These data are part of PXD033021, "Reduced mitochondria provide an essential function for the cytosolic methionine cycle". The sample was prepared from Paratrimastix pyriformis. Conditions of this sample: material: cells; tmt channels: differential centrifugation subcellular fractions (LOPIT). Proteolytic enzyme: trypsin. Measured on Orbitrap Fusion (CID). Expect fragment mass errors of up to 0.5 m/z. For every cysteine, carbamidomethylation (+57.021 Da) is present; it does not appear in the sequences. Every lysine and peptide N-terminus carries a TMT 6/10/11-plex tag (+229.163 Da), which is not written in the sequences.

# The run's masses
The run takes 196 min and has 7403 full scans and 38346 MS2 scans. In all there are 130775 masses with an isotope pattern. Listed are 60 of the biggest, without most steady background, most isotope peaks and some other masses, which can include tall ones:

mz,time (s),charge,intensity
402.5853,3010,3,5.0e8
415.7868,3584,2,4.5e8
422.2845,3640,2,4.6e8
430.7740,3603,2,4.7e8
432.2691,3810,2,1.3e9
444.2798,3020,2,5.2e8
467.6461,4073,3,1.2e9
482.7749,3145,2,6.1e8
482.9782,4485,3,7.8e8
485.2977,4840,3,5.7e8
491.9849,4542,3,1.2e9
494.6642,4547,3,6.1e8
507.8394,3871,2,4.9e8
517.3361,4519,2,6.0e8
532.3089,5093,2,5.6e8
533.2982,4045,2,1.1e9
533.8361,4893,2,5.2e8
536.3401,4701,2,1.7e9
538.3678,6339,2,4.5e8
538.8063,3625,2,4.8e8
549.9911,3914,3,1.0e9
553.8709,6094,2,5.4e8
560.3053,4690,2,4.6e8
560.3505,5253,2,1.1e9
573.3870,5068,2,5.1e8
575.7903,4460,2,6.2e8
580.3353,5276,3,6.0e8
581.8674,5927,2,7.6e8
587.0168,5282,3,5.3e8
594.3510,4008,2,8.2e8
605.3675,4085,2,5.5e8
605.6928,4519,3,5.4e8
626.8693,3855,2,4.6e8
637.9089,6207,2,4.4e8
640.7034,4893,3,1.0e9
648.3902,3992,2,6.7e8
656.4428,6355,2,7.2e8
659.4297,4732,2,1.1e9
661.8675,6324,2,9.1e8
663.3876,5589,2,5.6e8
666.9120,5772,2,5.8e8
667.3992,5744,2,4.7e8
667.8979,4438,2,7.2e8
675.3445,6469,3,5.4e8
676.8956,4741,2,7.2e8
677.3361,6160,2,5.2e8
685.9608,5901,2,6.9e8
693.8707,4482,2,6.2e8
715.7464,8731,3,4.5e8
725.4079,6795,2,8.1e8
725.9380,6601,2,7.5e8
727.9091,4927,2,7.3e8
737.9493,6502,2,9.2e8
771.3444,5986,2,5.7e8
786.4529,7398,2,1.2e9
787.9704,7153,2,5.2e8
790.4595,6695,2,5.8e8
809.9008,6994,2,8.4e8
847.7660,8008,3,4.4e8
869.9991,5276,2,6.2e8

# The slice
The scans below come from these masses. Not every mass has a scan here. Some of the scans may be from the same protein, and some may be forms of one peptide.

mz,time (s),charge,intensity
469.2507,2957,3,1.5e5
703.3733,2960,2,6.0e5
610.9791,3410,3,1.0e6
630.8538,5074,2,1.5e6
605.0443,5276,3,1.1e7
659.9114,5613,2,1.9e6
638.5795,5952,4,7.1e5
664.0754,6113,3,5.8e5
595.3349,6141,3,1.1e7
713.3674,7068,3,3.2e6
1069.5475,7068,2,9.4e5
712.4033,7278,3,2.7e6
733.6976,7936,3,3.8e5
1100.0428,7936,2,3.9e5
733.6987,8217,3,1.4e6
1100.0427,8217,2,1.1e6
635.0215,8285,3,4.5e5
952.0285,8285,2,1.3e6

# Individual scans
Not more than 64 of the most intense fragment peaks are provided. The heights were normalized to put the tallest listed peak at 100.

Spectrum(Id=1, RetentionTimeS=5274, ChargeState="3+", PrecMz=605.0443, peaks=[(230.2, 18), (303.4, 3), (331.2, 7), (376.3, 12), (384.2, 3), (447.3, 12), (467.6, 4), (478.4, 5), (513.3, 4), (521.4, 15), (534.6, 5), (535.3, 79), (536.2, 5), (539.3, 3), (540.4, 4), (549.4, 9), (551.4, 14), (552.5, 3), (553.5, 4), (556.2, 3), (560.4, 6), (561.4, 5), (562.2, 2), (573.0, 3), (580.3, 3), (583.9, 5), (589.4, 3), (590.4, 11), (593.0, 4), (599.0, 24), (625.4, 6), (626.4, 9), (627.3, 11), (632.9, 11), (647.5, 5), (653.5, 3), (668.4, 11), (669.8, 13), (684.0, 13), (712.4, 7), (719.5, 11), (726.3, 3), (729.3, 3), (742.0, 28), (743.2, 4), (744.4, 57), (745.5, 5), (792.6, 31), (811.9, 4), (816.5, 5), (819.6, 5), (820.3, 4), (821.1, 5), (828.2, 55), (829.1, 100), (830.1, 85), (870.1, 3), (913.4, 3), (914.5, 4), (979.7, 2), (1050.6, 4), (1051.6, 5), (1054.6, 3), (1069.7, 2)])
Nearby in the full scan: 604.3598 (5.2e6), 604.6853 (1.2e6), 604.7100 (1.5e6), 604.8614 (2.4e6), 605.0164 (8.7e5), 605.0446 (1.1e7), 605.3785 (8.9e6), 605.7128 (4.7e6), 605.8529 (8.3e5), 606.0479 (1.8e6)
Assigned peaks:
376.3 y1 +K
447.3 y2 +A
560.4 y3 +L
647.5 y4 +S
744.4 y5 +P
551.4 y6(2+) +K
632.9 y7(2+) +Y
668.4 y8(2+) +A
742.0 y9(2+) +F
331.2 b1 +T
478.4 b2 +F
549.4 b3 +A
712.4 b4 +Y
1069.7 b5 +K
535.3 b5(2+)
583.9 b6(2+) +P
627.3 b7(2+) +S
684.0 b8(2+) +L
719.5 b9(2+) +A
521.4 a3
599.0 precursor-18(3+)
745.5 y5 isotope
Hits: {"TFAYKPSLAK": "99%"}
Source protein: Zinc finger protein (PAPYR_7036, A0ABQ8UDX1)

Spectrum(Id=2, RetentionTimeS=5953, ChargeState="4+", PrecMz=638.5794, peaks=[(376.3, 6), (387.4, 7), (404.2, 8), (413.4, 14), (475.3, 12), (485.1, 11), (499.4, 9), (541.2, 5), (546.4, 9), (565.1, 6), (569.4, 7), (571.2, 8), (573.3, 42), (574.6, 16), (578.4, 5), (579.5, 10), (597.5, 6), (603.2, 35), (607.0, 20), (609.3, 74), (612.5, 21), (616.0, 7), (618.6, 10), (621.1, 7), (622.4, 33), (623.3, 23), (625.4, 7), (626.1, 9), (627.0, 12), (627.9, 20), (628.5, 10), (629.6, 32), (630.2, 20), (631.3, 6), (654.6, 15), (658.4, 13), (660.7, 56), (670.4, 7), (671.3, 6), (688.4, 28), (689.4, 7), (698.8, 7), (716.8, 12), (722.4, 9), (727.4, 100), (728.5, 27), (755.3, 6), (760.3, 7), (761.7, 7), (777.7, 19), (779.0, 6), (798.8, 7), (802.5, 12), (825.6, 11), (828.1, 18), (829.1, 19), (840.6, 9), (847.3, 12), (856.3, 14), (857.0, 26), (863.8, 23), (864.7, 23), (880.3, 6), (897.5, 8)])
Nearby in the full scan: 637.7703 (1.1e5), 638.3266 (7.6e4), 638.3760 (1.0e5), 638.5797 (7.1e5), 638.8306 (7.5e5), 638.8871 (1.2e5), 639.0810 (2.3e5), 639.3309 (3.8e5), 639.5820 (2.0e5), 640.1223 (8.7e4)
Assigned peaks:
387.4 y3 +VLR
573.3 y5 +GE
688.4 y6 +N(+0.98)
825.6 y7 +H
413.4 y7(2+)
578.4 y10(2+) +CVA
658.4 y11(2+) +C
777.7 y13(2+) +TH
828.1 y14(2+) +T
609.3 y16(3+) +LG
499.4 b3 +IVG
612.5 b4 +I
840.6 b6 +DL
897.5 b7 +G
779.0 b12(2+)
622.4 b15(3+) +VAH
660.7 b16(3+) +N(+0.98)
670.4 y6-18
689.4 y6 isotope
Hits: {"IVGIDLGTTHCCVAHN(+0.98)GEVLR": "98%"}
Source protein: Heat shock protein 70 (PAPYR_2959, A0ABQ8URM6)

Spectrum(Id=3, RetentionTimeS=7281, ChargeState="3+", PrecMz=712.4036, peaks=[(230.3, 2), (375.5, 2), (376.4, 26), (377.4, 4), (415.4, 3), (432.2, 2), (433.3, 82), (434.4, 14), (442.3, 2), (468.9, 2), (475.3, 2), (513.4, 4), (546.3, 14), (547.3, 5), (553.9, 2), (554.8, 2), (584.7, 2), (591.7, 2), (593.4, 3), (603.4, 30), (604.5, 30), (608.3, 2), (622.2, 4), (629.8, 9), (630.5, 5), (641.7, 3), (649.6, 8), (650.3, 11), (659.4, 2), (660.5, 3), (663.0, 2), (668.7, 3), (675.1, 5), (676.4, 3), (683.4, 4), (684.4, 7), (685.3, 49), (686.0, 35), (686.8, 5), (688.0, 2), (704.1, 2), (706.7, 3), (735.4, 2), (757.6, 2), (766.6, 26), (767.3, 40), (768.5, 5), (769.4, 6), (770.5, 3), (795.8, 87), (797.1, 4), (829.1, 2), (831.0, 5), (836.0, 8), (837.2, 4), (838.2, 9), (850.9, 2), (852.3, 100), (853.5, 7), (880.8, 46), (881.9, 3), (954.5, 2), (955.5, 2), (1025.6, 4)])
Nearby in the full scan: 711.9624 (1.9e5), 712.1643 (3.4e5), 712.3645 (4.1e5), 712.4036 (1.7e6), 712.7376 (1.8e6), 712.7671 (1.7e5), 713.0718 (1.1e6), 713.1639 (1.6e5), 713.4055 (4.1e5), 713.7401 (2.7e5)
Assigned peaks:
376.4 y1 +K
433.3 y2 +G
546.3 y3 +I
603.4 y4 +G
766.6 y5 +Y
442.3 b2 +LV
954.5 b7
1025.6 b8 +A
513.4 b8(2+)
593.4 b9(2+) +C
650.3 b10(2+) +L
767.3 b12(2+) +AY
795.8 b13(2+) +G
852.3 b14(2+) +I
880.8 b15(2+) +G
415.4 y2-18
685.3 b11(2+) or b4
377.4 y1 isotope
434.4 y2 isotope
547.3 y3 isotope
Hits: {"LVNEPTAACLAYGIGK": "98%"}
Source protein: Heat shock protein 70 (PAPYR_2959, A0ABQ8URM6)

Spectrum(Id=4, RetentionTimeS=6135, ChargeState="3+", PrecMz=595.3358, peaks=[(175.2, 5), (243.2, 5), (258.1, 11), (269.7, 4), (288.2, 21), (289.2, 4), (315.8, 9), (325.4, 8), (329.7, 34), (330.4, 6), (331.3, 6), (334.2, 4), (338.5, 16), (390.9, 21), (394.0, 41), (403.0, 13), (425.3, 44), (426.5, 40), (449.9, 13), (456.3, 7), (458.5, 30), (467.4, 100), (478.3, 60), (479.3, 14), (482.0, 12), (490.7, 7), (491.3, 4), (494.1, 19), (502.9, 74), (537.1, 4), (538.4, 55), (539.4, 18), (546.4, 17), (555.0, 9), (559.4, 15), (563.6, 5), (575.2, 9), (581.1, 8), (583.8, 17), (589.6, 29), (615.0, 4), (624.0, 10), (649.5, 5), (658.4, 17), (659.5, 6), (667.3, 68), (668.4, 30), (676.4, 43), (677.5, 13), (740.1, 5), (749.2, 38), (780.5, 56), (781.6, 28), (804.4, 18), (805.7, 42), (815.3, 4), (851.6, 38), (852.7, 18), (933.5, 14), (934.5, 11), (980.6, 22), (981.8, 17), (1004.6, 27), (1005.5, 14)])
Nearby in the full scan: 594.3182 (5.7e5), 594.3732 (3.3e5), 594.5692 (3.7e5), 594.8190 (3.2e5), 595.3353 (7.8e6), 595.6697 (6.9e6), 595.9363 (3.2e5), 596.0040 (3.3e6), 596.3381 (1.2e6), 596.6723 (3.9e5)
Assigned peaks:
175.2 y1 +R
288.2 y2 +L
425.3 y3 +H
538.4 y4 +L
269.7 y4(2+)
667.3 y5 +E
334.2 y5(2+)
780.5 y6 +L
390.9 y6(2+)
851.6 y7 +A
980.6 y8 +E
490.7 y8(2+)
555.0 y9(2+) +Q
331.3 b1 +T
478.3 b2 +F
676.4 b4 +PT
804.4 b5 +Q
933.5 b6 +E
467.4 b6(2+)
1004.6 b7 +A
502.9 b7(2+)
559.4 b8(2+) +L
624.0 b9(2+) +E
749.2 b11(2+) +LH
805.7 b12(2+) +L
649.5 y5-18
482.0 y8-18(2+)
658.4 b4-18
458.5 b6-18(2+)
615.0 b9-18(2+)
740.1 b11-18(2+)
589.6 precursor-18(3+)
479.3 b2 isotope
539.4 y4 isotope
659.5 b4-18 isotope
668.4 y5 isotope
677.5 b4 isotope
781.6 y6 isotope
852.7 y7 isotope
934.5 b6 isotope
981.8 y8 isotope
1005.5 b7 isotope
Hits: {"TFPTQEALELHLR": "99%"}
Source protein: Zinc finger protein (PAPYR_7036, A0ABQ8UDX1)

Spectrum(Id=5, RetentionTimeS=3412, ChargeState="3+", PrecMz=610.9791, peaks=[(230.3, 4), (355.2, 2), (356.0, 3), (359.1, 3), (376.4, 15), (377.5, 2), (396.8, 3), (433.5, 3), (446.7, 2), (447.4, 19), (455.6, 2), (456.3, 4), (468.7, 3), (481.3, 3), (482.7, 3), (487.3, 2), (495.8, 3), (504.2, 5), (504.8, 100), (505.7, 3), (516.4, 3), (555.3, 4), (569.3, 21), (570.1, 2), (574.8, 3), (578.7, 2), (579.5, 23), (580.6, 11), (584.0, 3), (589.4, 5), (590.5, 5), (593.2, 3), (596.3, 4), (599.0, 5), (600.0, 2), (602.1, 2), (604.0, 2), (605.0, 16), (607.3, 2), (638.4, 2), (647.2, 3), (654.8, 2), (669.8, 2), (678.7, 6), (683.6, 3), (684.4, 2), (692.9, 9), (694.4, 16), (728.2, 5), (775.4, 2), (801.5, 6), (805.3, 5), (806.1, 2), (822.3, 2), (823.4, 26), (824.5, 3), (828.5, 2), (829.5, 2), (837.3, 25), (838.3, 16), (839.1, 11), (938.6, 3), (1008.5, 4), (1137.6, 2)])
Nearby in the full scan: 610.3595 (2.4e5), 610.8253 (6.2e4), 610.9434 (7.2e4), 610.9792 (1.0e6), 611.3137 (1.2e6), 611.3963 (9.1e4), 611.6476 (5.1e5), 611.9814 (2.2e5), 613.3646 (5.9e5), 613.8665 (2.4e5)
Assigned peaks:
376.4 y1 +K
447.4 y2 +A
607.3 y3 +C
694.4 y4 +S
823.4 y5 +E
938.6 y6 +D
1008.5 b6
504.8 b6(2+)
1137.6 b7 +E
569.3 b7(2+)
692.9 b9(2+) +SC
589.4 y3-18
516.4 b2-17
605.0 precursor-18(3+)
377.5 y1 isotope
824.5 y5 isotope
Hits: {"RFVCTDESCAK": "99%"}
Source protein: Zinc finger protein (PAPYR_7036, A0ABQ8UDX1)

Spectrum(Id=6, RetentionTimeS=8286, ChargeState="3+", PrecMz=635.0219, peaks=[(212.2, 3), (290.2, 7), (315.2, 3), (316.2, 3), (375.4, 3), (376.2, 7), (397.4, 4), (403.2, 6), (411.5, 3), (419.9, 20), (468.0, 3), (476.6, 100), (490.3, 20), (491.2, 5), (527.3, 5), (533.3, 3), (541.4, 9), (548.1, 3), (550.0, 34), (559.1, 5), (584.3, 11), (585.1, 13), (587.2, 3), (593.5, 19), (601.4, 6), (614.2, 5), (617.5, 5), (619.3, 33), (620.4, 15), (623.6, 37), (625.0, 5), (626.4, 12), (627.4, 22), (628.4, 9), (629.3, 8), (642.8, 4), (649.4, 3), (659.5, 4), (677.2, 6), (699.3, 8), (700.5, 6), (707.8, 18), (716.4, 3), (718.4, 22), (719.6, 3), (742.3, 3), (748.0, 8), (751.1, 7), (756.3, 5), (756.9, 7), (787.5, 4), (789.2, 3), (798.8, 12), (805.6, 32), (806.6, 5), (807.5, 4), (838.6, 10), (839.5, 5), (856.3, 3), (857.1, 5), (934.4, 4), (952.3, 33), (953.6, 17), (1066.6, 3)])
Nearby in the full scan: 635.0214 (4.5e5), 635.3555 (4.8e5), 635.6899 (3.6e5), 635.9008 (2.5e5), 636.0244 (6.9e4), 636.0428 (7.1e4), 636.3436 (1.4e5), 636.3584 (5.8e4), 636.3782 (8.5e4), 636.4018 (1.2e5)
Assigned peaks:
290.2 y2 +DR
490.3 y4 +SI
619.3 y5 +E
718.4 y6 +V
805.6 y7 +S
952.3 y8 +F
533.3 y9(2+) +L
627.4 b4
838.6 b6 +PN
419.9 b6(2+)
550.0 b8(2+) +LF
593.5 b9(2+) +S
642.8 b10(2+) +V
707.8 b11(2+) +E
751.1 b12(2+) +S
601.4 y5-18
584.3 b9-18(2+)
315.2 a1
476.6 b7(2+) or y8(2+)
491.2 y4 isotope
620.4 y5 isotope
628.4 b4 isotope
806.6 y7 isotope
839.5 b6 isotope
Hits: {"IGLNPNLFSVESIDR": "99%"}
Source protein: Xaa-Pro aminopeptidase 1 (PAPYR_6459, A0ABQ8UF95)

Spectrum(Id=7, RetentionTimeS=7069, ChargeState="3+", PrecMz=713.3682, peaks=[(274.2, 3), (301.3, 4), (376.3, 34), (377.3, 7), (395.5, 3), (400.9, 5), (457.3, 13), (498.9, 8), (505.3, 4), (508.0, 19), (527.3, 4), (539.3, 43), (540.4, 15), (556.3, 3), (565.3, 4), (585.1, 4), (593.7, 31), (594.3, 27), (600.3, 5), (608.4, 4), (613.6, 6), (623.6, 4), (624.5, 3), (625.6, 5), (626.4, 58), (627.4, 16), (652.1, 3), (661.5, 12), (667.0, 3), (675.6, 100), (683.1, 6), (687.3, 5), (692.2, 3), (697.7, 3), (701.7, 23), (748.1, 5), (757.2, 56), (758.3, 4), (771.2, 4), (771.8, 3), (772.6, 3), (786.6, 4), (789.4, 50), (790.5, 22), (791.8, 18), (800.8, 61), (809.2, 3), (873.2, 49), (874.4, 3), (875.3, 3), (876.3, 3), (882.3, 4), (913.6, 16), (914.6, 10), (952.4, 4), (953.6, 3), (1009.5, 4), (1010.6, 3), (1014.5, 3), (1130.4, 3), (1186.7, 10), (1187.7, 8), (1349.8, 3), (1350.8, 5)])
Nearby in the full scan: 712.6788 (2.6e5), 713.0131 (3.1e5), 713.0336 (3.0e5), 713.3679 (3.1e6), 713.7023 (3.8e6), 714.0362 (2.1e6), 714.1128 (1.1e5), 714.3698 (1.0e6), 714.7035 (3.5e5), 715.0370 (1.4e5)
Assigned peaks:
376.3 y1 +K
539.3 y2 +Y
626.4 y3 +S
789.4 y4 +Y
952.4 y5 +Y
1009.5 y6 +G
505.3 y6(2+)
613.6 y8(2+) +TD
301.3 b1 +A
527.3 b3 +PE
687.3 b4 +C
913.6 b6 +LL
457.3 b6(2+)
1014.5 b7 +T
508.0 b7(2+)
565.3 b8(2+) +D
1186.7 b9 +G
593.7 b9(2+)
1349.8 b10 +Y
675.6 b10(2+)
757.2 b11(2+) +Y
800.8 b12(2+) +S
608.4 y3-18
498.9 b7-18(2+)
556.3 b8-18(2+)
873.2 b13-18(2+)
791.8 b12-18(2+) or b12-17(2+)
377.3 y1 isotope
540.4 y2 isotope
627.4 y3 isotope
790.5 y4 isotope
914.6 b6 isotope
1187.7 b9 isotope
Hits: {"APECLLTDGYYSYK": "99%"}
Source protein: MAPK/MAK/MRK overlapping kinase (PAPYR_1548, A0ABQ8UVT8)

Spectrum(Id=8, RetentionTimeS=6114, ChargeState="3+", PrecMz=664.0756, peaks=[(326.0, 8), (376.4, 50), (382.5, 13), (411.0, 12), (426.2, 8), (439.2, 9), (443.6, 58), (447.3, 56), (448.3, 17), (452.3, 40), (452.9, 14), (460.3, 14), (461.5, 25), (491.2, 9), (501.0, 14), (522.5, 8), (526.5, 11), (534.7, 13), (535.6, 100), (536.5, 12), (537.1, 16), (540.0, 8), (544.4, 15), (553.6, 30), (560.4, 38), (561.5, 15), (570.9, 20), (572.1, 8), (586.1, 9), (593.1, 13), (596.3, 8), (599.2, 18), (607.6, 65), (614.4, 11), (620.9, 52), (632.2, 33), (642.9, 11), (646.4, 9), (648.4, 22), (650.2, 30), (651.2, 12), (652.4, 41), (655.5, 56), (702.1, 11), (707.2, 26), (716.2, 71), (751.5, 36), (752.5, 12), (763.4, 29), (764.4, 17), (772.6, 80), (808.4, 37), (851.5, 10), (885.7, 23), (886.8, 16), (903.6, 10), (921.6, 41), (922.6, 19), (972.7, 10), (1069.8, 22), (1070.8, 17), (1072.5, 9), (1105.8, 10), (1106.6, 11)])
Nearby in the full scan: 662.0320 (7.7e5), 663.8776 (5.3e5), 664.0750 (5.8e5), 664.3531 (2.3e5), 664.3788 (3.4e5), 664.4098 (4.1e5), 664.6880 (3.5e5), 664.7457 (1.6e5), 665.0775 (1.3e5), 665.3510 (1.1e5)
Assigned peaks:
376.4 y1 +K
447.3 y2 +A
560.4 y3 +L
885.7 y6 +PEV
443.6 y6(2+)
972.7 y7 +S
1069.8 y8 +P
535.6 y8(2+)
586.1 y9(2+) +T
614.4 y10(2+) +G
326.0 b4(2+)
763.4 b5 +L
382.5 b5(2+)
411.0 b6(2+) +G
921.6 b7 +T
461.5 b7(2+)
1105.8 b9 +PS
553.6 b9(2+)
716.2 b12(2+) +PEV
772.6 b13(2+) +L
808.4 b14(2+) +A
501.0 b8-18(2+)
593.1 b10-18(2+)
452.3 a2
448.3 y2 isotope
561.5 y3 isotope
764.4 b5 isotope
886.8 y6 isotope
922.6 b7 isotope
1070.8 y8 isotope
Hits: {"IHAVLGTPSPEVLAK": "99%"}
Source protein: MAPK/MAK/MRK overlapping kinase (PAPYR_1548, A0ABQ8UVT8)

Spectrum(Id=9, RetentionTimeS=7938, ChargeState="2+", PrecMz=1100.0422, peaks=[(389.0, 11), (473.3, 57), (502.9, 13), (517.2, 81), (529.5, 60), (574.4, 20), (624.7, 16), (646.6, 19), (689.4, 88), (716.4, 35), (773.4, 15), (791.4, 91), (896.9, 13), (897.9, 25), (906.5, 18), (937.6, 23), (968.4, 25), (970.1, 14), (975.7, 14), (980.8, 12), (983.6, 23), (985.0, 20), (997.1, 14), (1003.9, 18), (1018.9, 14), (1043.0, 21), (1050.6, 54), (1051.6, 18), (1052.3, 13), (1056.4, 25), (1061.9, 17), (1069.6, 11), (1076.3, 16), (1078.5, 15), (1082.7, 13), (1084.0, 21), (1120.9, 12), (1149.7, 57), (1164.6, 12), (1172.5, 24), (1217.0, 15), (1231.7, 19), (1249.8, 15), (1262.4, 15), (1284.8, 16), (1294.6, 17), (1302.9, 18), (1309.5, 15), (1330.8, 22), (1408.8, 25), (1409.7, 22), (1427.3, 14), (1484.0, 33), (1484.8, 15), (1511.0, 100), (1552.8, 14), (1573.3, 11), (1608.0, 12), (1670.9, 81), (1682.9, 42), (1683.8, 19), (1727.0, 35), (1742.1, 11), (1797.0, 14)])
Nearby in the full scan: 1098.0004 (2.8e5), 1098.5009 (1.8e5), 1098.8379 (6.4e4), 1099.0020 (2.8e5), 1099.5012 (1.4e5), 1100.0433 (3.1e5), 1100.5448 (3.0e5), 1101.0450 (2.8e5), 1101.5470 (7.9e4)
Assigned peaks:
529.5 y5
791.4 y7 +FD
906.5 y8 +D
1149.7 y11 +GGE
1511.0 y14 +TFL
1682.9 y16 +GD
517.2 b3 +ATN(+0.98)
574.4 b4 +G
689.4 b5 +D
937.6 b7 +TF
1050.6 b8 +L
1164.6 b10 +GG
1408.8 b12 +ED
1670.9 b14 +FD
773.4 b6-17 or y7-18
1051.6 b8 isotope
1683.8 y16 isotope
Hits: {"ATN(+0.98)GDTFLGGEDFDAALVR": "95%"}
Source protein: Heat shock protein 70 (PAPYR_2959, A0ABQ8URM6)

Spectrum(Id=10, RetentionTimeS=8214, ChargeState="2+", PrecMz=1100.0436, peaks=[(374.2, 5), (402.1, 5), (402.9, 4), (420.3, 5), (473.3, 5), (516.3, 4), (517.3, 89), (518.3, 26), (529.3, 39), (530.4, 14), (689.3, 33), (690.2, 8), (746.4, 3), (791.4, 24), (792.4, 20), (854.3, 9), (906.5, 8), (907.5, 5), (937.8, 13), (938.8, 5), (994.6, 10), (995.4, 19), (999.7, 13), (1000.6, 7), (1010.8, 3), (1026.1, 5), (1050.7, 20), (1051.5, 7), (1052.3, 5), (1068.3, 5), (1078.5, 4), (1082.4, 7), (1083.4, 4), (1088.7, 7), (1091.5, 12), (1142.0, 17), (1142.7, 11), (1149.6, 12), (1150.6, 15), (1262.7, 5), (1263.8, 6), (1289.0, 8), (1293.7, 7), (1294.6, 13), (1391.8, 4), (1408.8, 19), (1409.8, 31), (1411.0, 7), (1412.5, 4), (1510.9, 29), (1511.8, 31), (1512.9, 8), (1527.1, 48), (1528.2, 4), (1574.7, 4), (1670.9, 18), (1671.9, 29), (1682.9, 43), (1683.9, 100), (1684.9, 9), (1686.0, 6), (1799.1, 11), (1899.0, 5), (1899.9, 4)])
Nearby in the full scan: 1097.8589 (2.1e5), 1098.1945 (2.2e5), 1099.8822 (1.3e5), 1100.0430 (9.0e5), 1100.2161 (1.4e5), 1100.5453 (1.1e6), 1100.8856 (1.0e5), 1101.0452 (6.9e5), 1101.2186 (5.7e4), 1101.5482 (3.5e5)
The same precursor as scan 9, but 5 min later. Shared peaks include scan 9's b12, b14, y5, y7, y8, y11, y14 and y16.
Assigned peaks:
529.3 y5
791.4 y7 +FD
906.5 y8 +D
1149.6 y11 +GGE
1262.7 y12 +L
1409.8 y13 +F
1510.9 y14 +T
1682.9 y16 +GD
1899.0 y18 +TN(+0.98)
402.1 b2 +AT
517.3 b3 +N(+0.98)
689.3 b5 +GD
937.8 b7 +TF
1050.7 b8 +L
1293.7 b11 +GGE
1408.8 b12 +D
1670.9 b14 +FD
374.2 a2
518.3 b3 isotope
530.4 y5 isotope
690.2 b5 isotope
907.5 y8 isotope
938.8 b7 isotope
1051.5 b8 isotope
1411.0 y13 isotope
1511.8 y14 isotope
1899.9 y18 isotope
Hits: {"ATN(+0.98)GDTFLGGEDFDAALVR": "98%"}
Source protein: Heat shock protein 70 (PAPYR_2959, A0ABQ8URM6)

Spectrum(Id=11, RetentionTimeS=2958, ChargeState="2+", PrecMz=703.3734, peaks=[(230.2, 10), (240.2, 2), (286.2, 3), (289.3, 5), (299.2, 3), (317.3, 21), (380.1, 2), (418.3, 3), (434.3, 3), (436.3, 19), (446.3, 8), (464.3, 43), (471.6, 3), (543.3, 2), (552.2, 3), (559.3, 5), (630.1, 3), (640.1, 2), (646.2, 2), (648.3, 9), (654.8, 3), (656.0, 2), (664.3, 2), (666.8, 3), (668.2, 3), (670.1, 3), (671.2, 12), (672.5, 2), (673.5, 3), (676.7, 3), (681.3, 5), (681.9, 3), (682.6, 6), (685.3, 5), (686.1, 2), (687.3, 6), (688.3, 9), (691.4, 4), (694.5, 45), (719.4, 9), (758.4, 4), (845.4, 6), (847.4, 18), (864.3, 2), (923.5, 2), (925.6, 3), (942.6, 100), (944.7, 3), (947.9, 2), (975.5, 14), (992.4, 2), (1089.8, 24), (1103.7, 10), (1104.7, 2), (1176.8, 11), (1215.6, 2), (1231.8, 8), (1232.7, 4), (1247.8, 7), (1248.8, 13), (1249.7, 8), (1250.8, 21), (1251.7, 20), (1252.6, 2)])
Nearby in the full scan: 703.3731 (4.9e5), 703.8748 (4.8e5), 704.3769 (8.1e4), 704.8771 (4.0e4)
Assigned peaks:
559.3 y4
687.3 y5 +Q
758.4 y6 +A
845.4 y7 +S
942.6 y8 +P
317.3 b1 +S
464.3 b2 +F
648.3 b4 +PS
719.4 b5 +A
847.4 b6 +Q
975.5 b7 +Q
1103.7 b8 +Q
1231.8 b9 +Q
286.2 y2-17
446.3 b2-18
543.3 b3-18
289.3 a1
436.3 a2
691.4 a5
694.5 precursor-18(2+)
1104.7 b8 isotope
1232.7 b9 isotope
Hits: {"SFPSAQQQQR": "99%"}
Source protein: RNA recognition motif (PAPYR_305, A0ABQ8UZQ8)

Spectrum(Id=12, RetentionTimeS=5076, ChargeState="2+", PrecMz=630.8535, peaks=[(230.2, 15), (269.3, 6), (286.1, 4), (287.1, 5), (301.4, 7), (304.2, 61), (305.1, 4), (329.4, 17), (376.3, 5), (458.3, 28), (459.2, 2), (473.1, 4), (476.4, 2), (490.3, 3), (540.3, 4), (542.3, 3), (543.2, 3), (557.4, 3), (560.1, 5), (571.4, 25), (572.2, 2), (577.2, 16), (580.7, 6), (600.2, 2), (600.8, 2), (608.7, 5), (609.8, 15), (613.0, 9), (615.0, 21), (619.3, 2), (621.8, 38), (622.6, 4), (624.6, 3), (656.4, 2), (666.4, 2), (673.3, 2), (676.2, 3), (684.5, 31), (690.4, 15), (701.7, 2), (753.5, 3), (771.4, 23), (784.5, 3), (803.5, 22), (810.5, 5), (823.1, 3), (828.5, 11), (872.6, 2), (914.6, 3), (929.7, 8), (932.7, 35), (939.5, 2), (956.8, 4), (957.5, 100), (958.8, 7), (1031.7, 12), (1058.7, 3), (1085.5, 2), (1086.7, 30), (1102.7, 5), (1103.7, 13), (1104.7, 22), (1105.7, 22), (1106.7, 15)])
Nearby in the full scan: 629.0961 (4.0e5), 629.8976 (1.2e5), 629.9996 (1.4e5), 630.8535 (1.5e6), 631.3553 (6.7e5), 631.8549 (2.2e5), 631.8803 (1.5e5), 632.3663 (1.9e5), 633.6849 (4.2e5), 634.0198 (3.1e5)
Assigned peaks:
304.2 y2 +ER
490.3 y4 +GE
577.2 y5 +S
690.4 y6 +L
803.5 y7 +L
932.7 y8 +E
329.4 b1 +V
458.3 b2 +E
571.4 b3 +L
684.5 b4 +L
771.4 b5 +S
828.5 b6 +G
957.5 b7 +E
1086.7 b8 +E
286.1 y2-18
287.1 y2-17
673.3 y6-17
914.6 y8-18
666.4 b4-18
753.5 b5-18
810.5 b6-18
939.5 b7-18
301.4 a1
621.8 precursor-18(2+)
459.2 b2 isotope
572.2 b3 isotope
Hits: {"VELLSGEER": "99%"}
Source protein: Xaa-Pro aminopeptidase 1 (PAPYR_6459, A0ABQ8UF95)

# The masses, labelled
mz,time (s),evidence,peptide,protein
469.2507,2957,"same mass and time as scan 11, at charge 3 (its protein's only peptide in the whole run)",SFPSAQQQQR,RNA recognition motif (A0ABQ8UZQ8) (rests on one peptide)
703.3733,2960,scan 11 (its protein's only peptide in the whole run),SFPSAQQQQR,RNA recognition motif (A0ABQ8UZQ8) (rests on one peptide)
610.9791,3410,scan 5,RFVCTDESCAK,Zinc finger protein (A0ABQ8UDX1)
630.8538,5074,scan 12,VELLSGEER,Xaa-Pro aminopeptidase 1 (A0ABQ8UF95)
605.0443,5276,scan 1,TFAYKPSLAK,Zinc finger protein (A0ABQ8UDX1)
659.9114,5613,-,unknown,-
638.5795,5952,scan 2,IVGIDLGTTHCCVAHN(+0.98)GEVLR,Heat shock protein 70 (A0ABQ8URM6)
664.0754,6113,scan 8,IHAVLGTPSPEVLAK,MAPK/MAK/MRK overlapping kinase (A0ABQ8UVT8)
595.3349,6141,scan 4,TFPTQEALELHLR,Zinc finger protein (A0ABQ8UDX1)
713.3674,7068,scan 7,APECLLTDGYYSYK,MAPK/MAK/MRK overlapping kinase (A0ABQ8UVT8)
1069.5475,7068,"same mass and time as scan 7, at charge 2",APECLLTDGYYSYK,MAPK/MAK/MRK overlapping kinase (A0ABQ8UVT8)
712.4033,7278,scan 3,LVNEPTAACLAYGIGK,Heat shock protein 70 (A0ABQ8URM6)
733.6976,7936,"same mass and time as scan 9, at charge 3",ATN(+0.98)GDTFLGGEDFDAALVR,Heat shock protein 70 (A0ABQ8URM6)
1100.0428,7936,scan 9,ATN(+0.98)GDTFLGGEDFDAALVR,Heat shock protein 70 (A0ABQ8URM6)
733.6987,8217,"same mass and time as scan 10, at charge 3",ATN(+0.98)GDTFLGGEDFDAALVR,Heat shock protein 70 (A0ABQ8URM6)
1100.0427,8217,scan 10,ATN(+0.98)GDTFLGGEDFDAALVR,Heat shock protein 70 (A0ABQ8URM6)
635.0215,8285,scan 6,IGLNPNLFSVESIDR,Xaa-Pro aminopeptidase 1 (A0ABQ8UF95)
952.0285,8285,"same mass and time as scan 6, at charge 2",IGLNPNLFSVESIDR,Xaa-Pro aminopeptidase 1 (A0ABQ8UF95)

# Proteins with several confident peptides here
- Scans 1, 4 and 5: 3 peptides of Zinc finger protein (PAPYR_7036, A0ABQ8UDX1). These scans cover residues 134-143 and 217-240 of its 635 residues.
- Scans 2, 3, 9 and 10: 3 peptides of Heat shock protein 70 (PAPYR_2959, A0ABQ8URM6). These scans cover residues 22-42, 205-220 and 234-252 of its 1073 residues.
- Scans 6 and 12: 2 peptides of Xaa-Pro aminopeptidase 1 (PAPYR_6459, A0ABQ8UF95). These scans cover residues 104-118 and 610-618 of its 651 residues.
- Scans 7 and 8: 2 peptides of MAPK/MAK/MRK overlapping kinase (PAPYR_1548, A0ABQ8UVT8). These scans cover residues 169-182 and 214-228 of its 570 residues.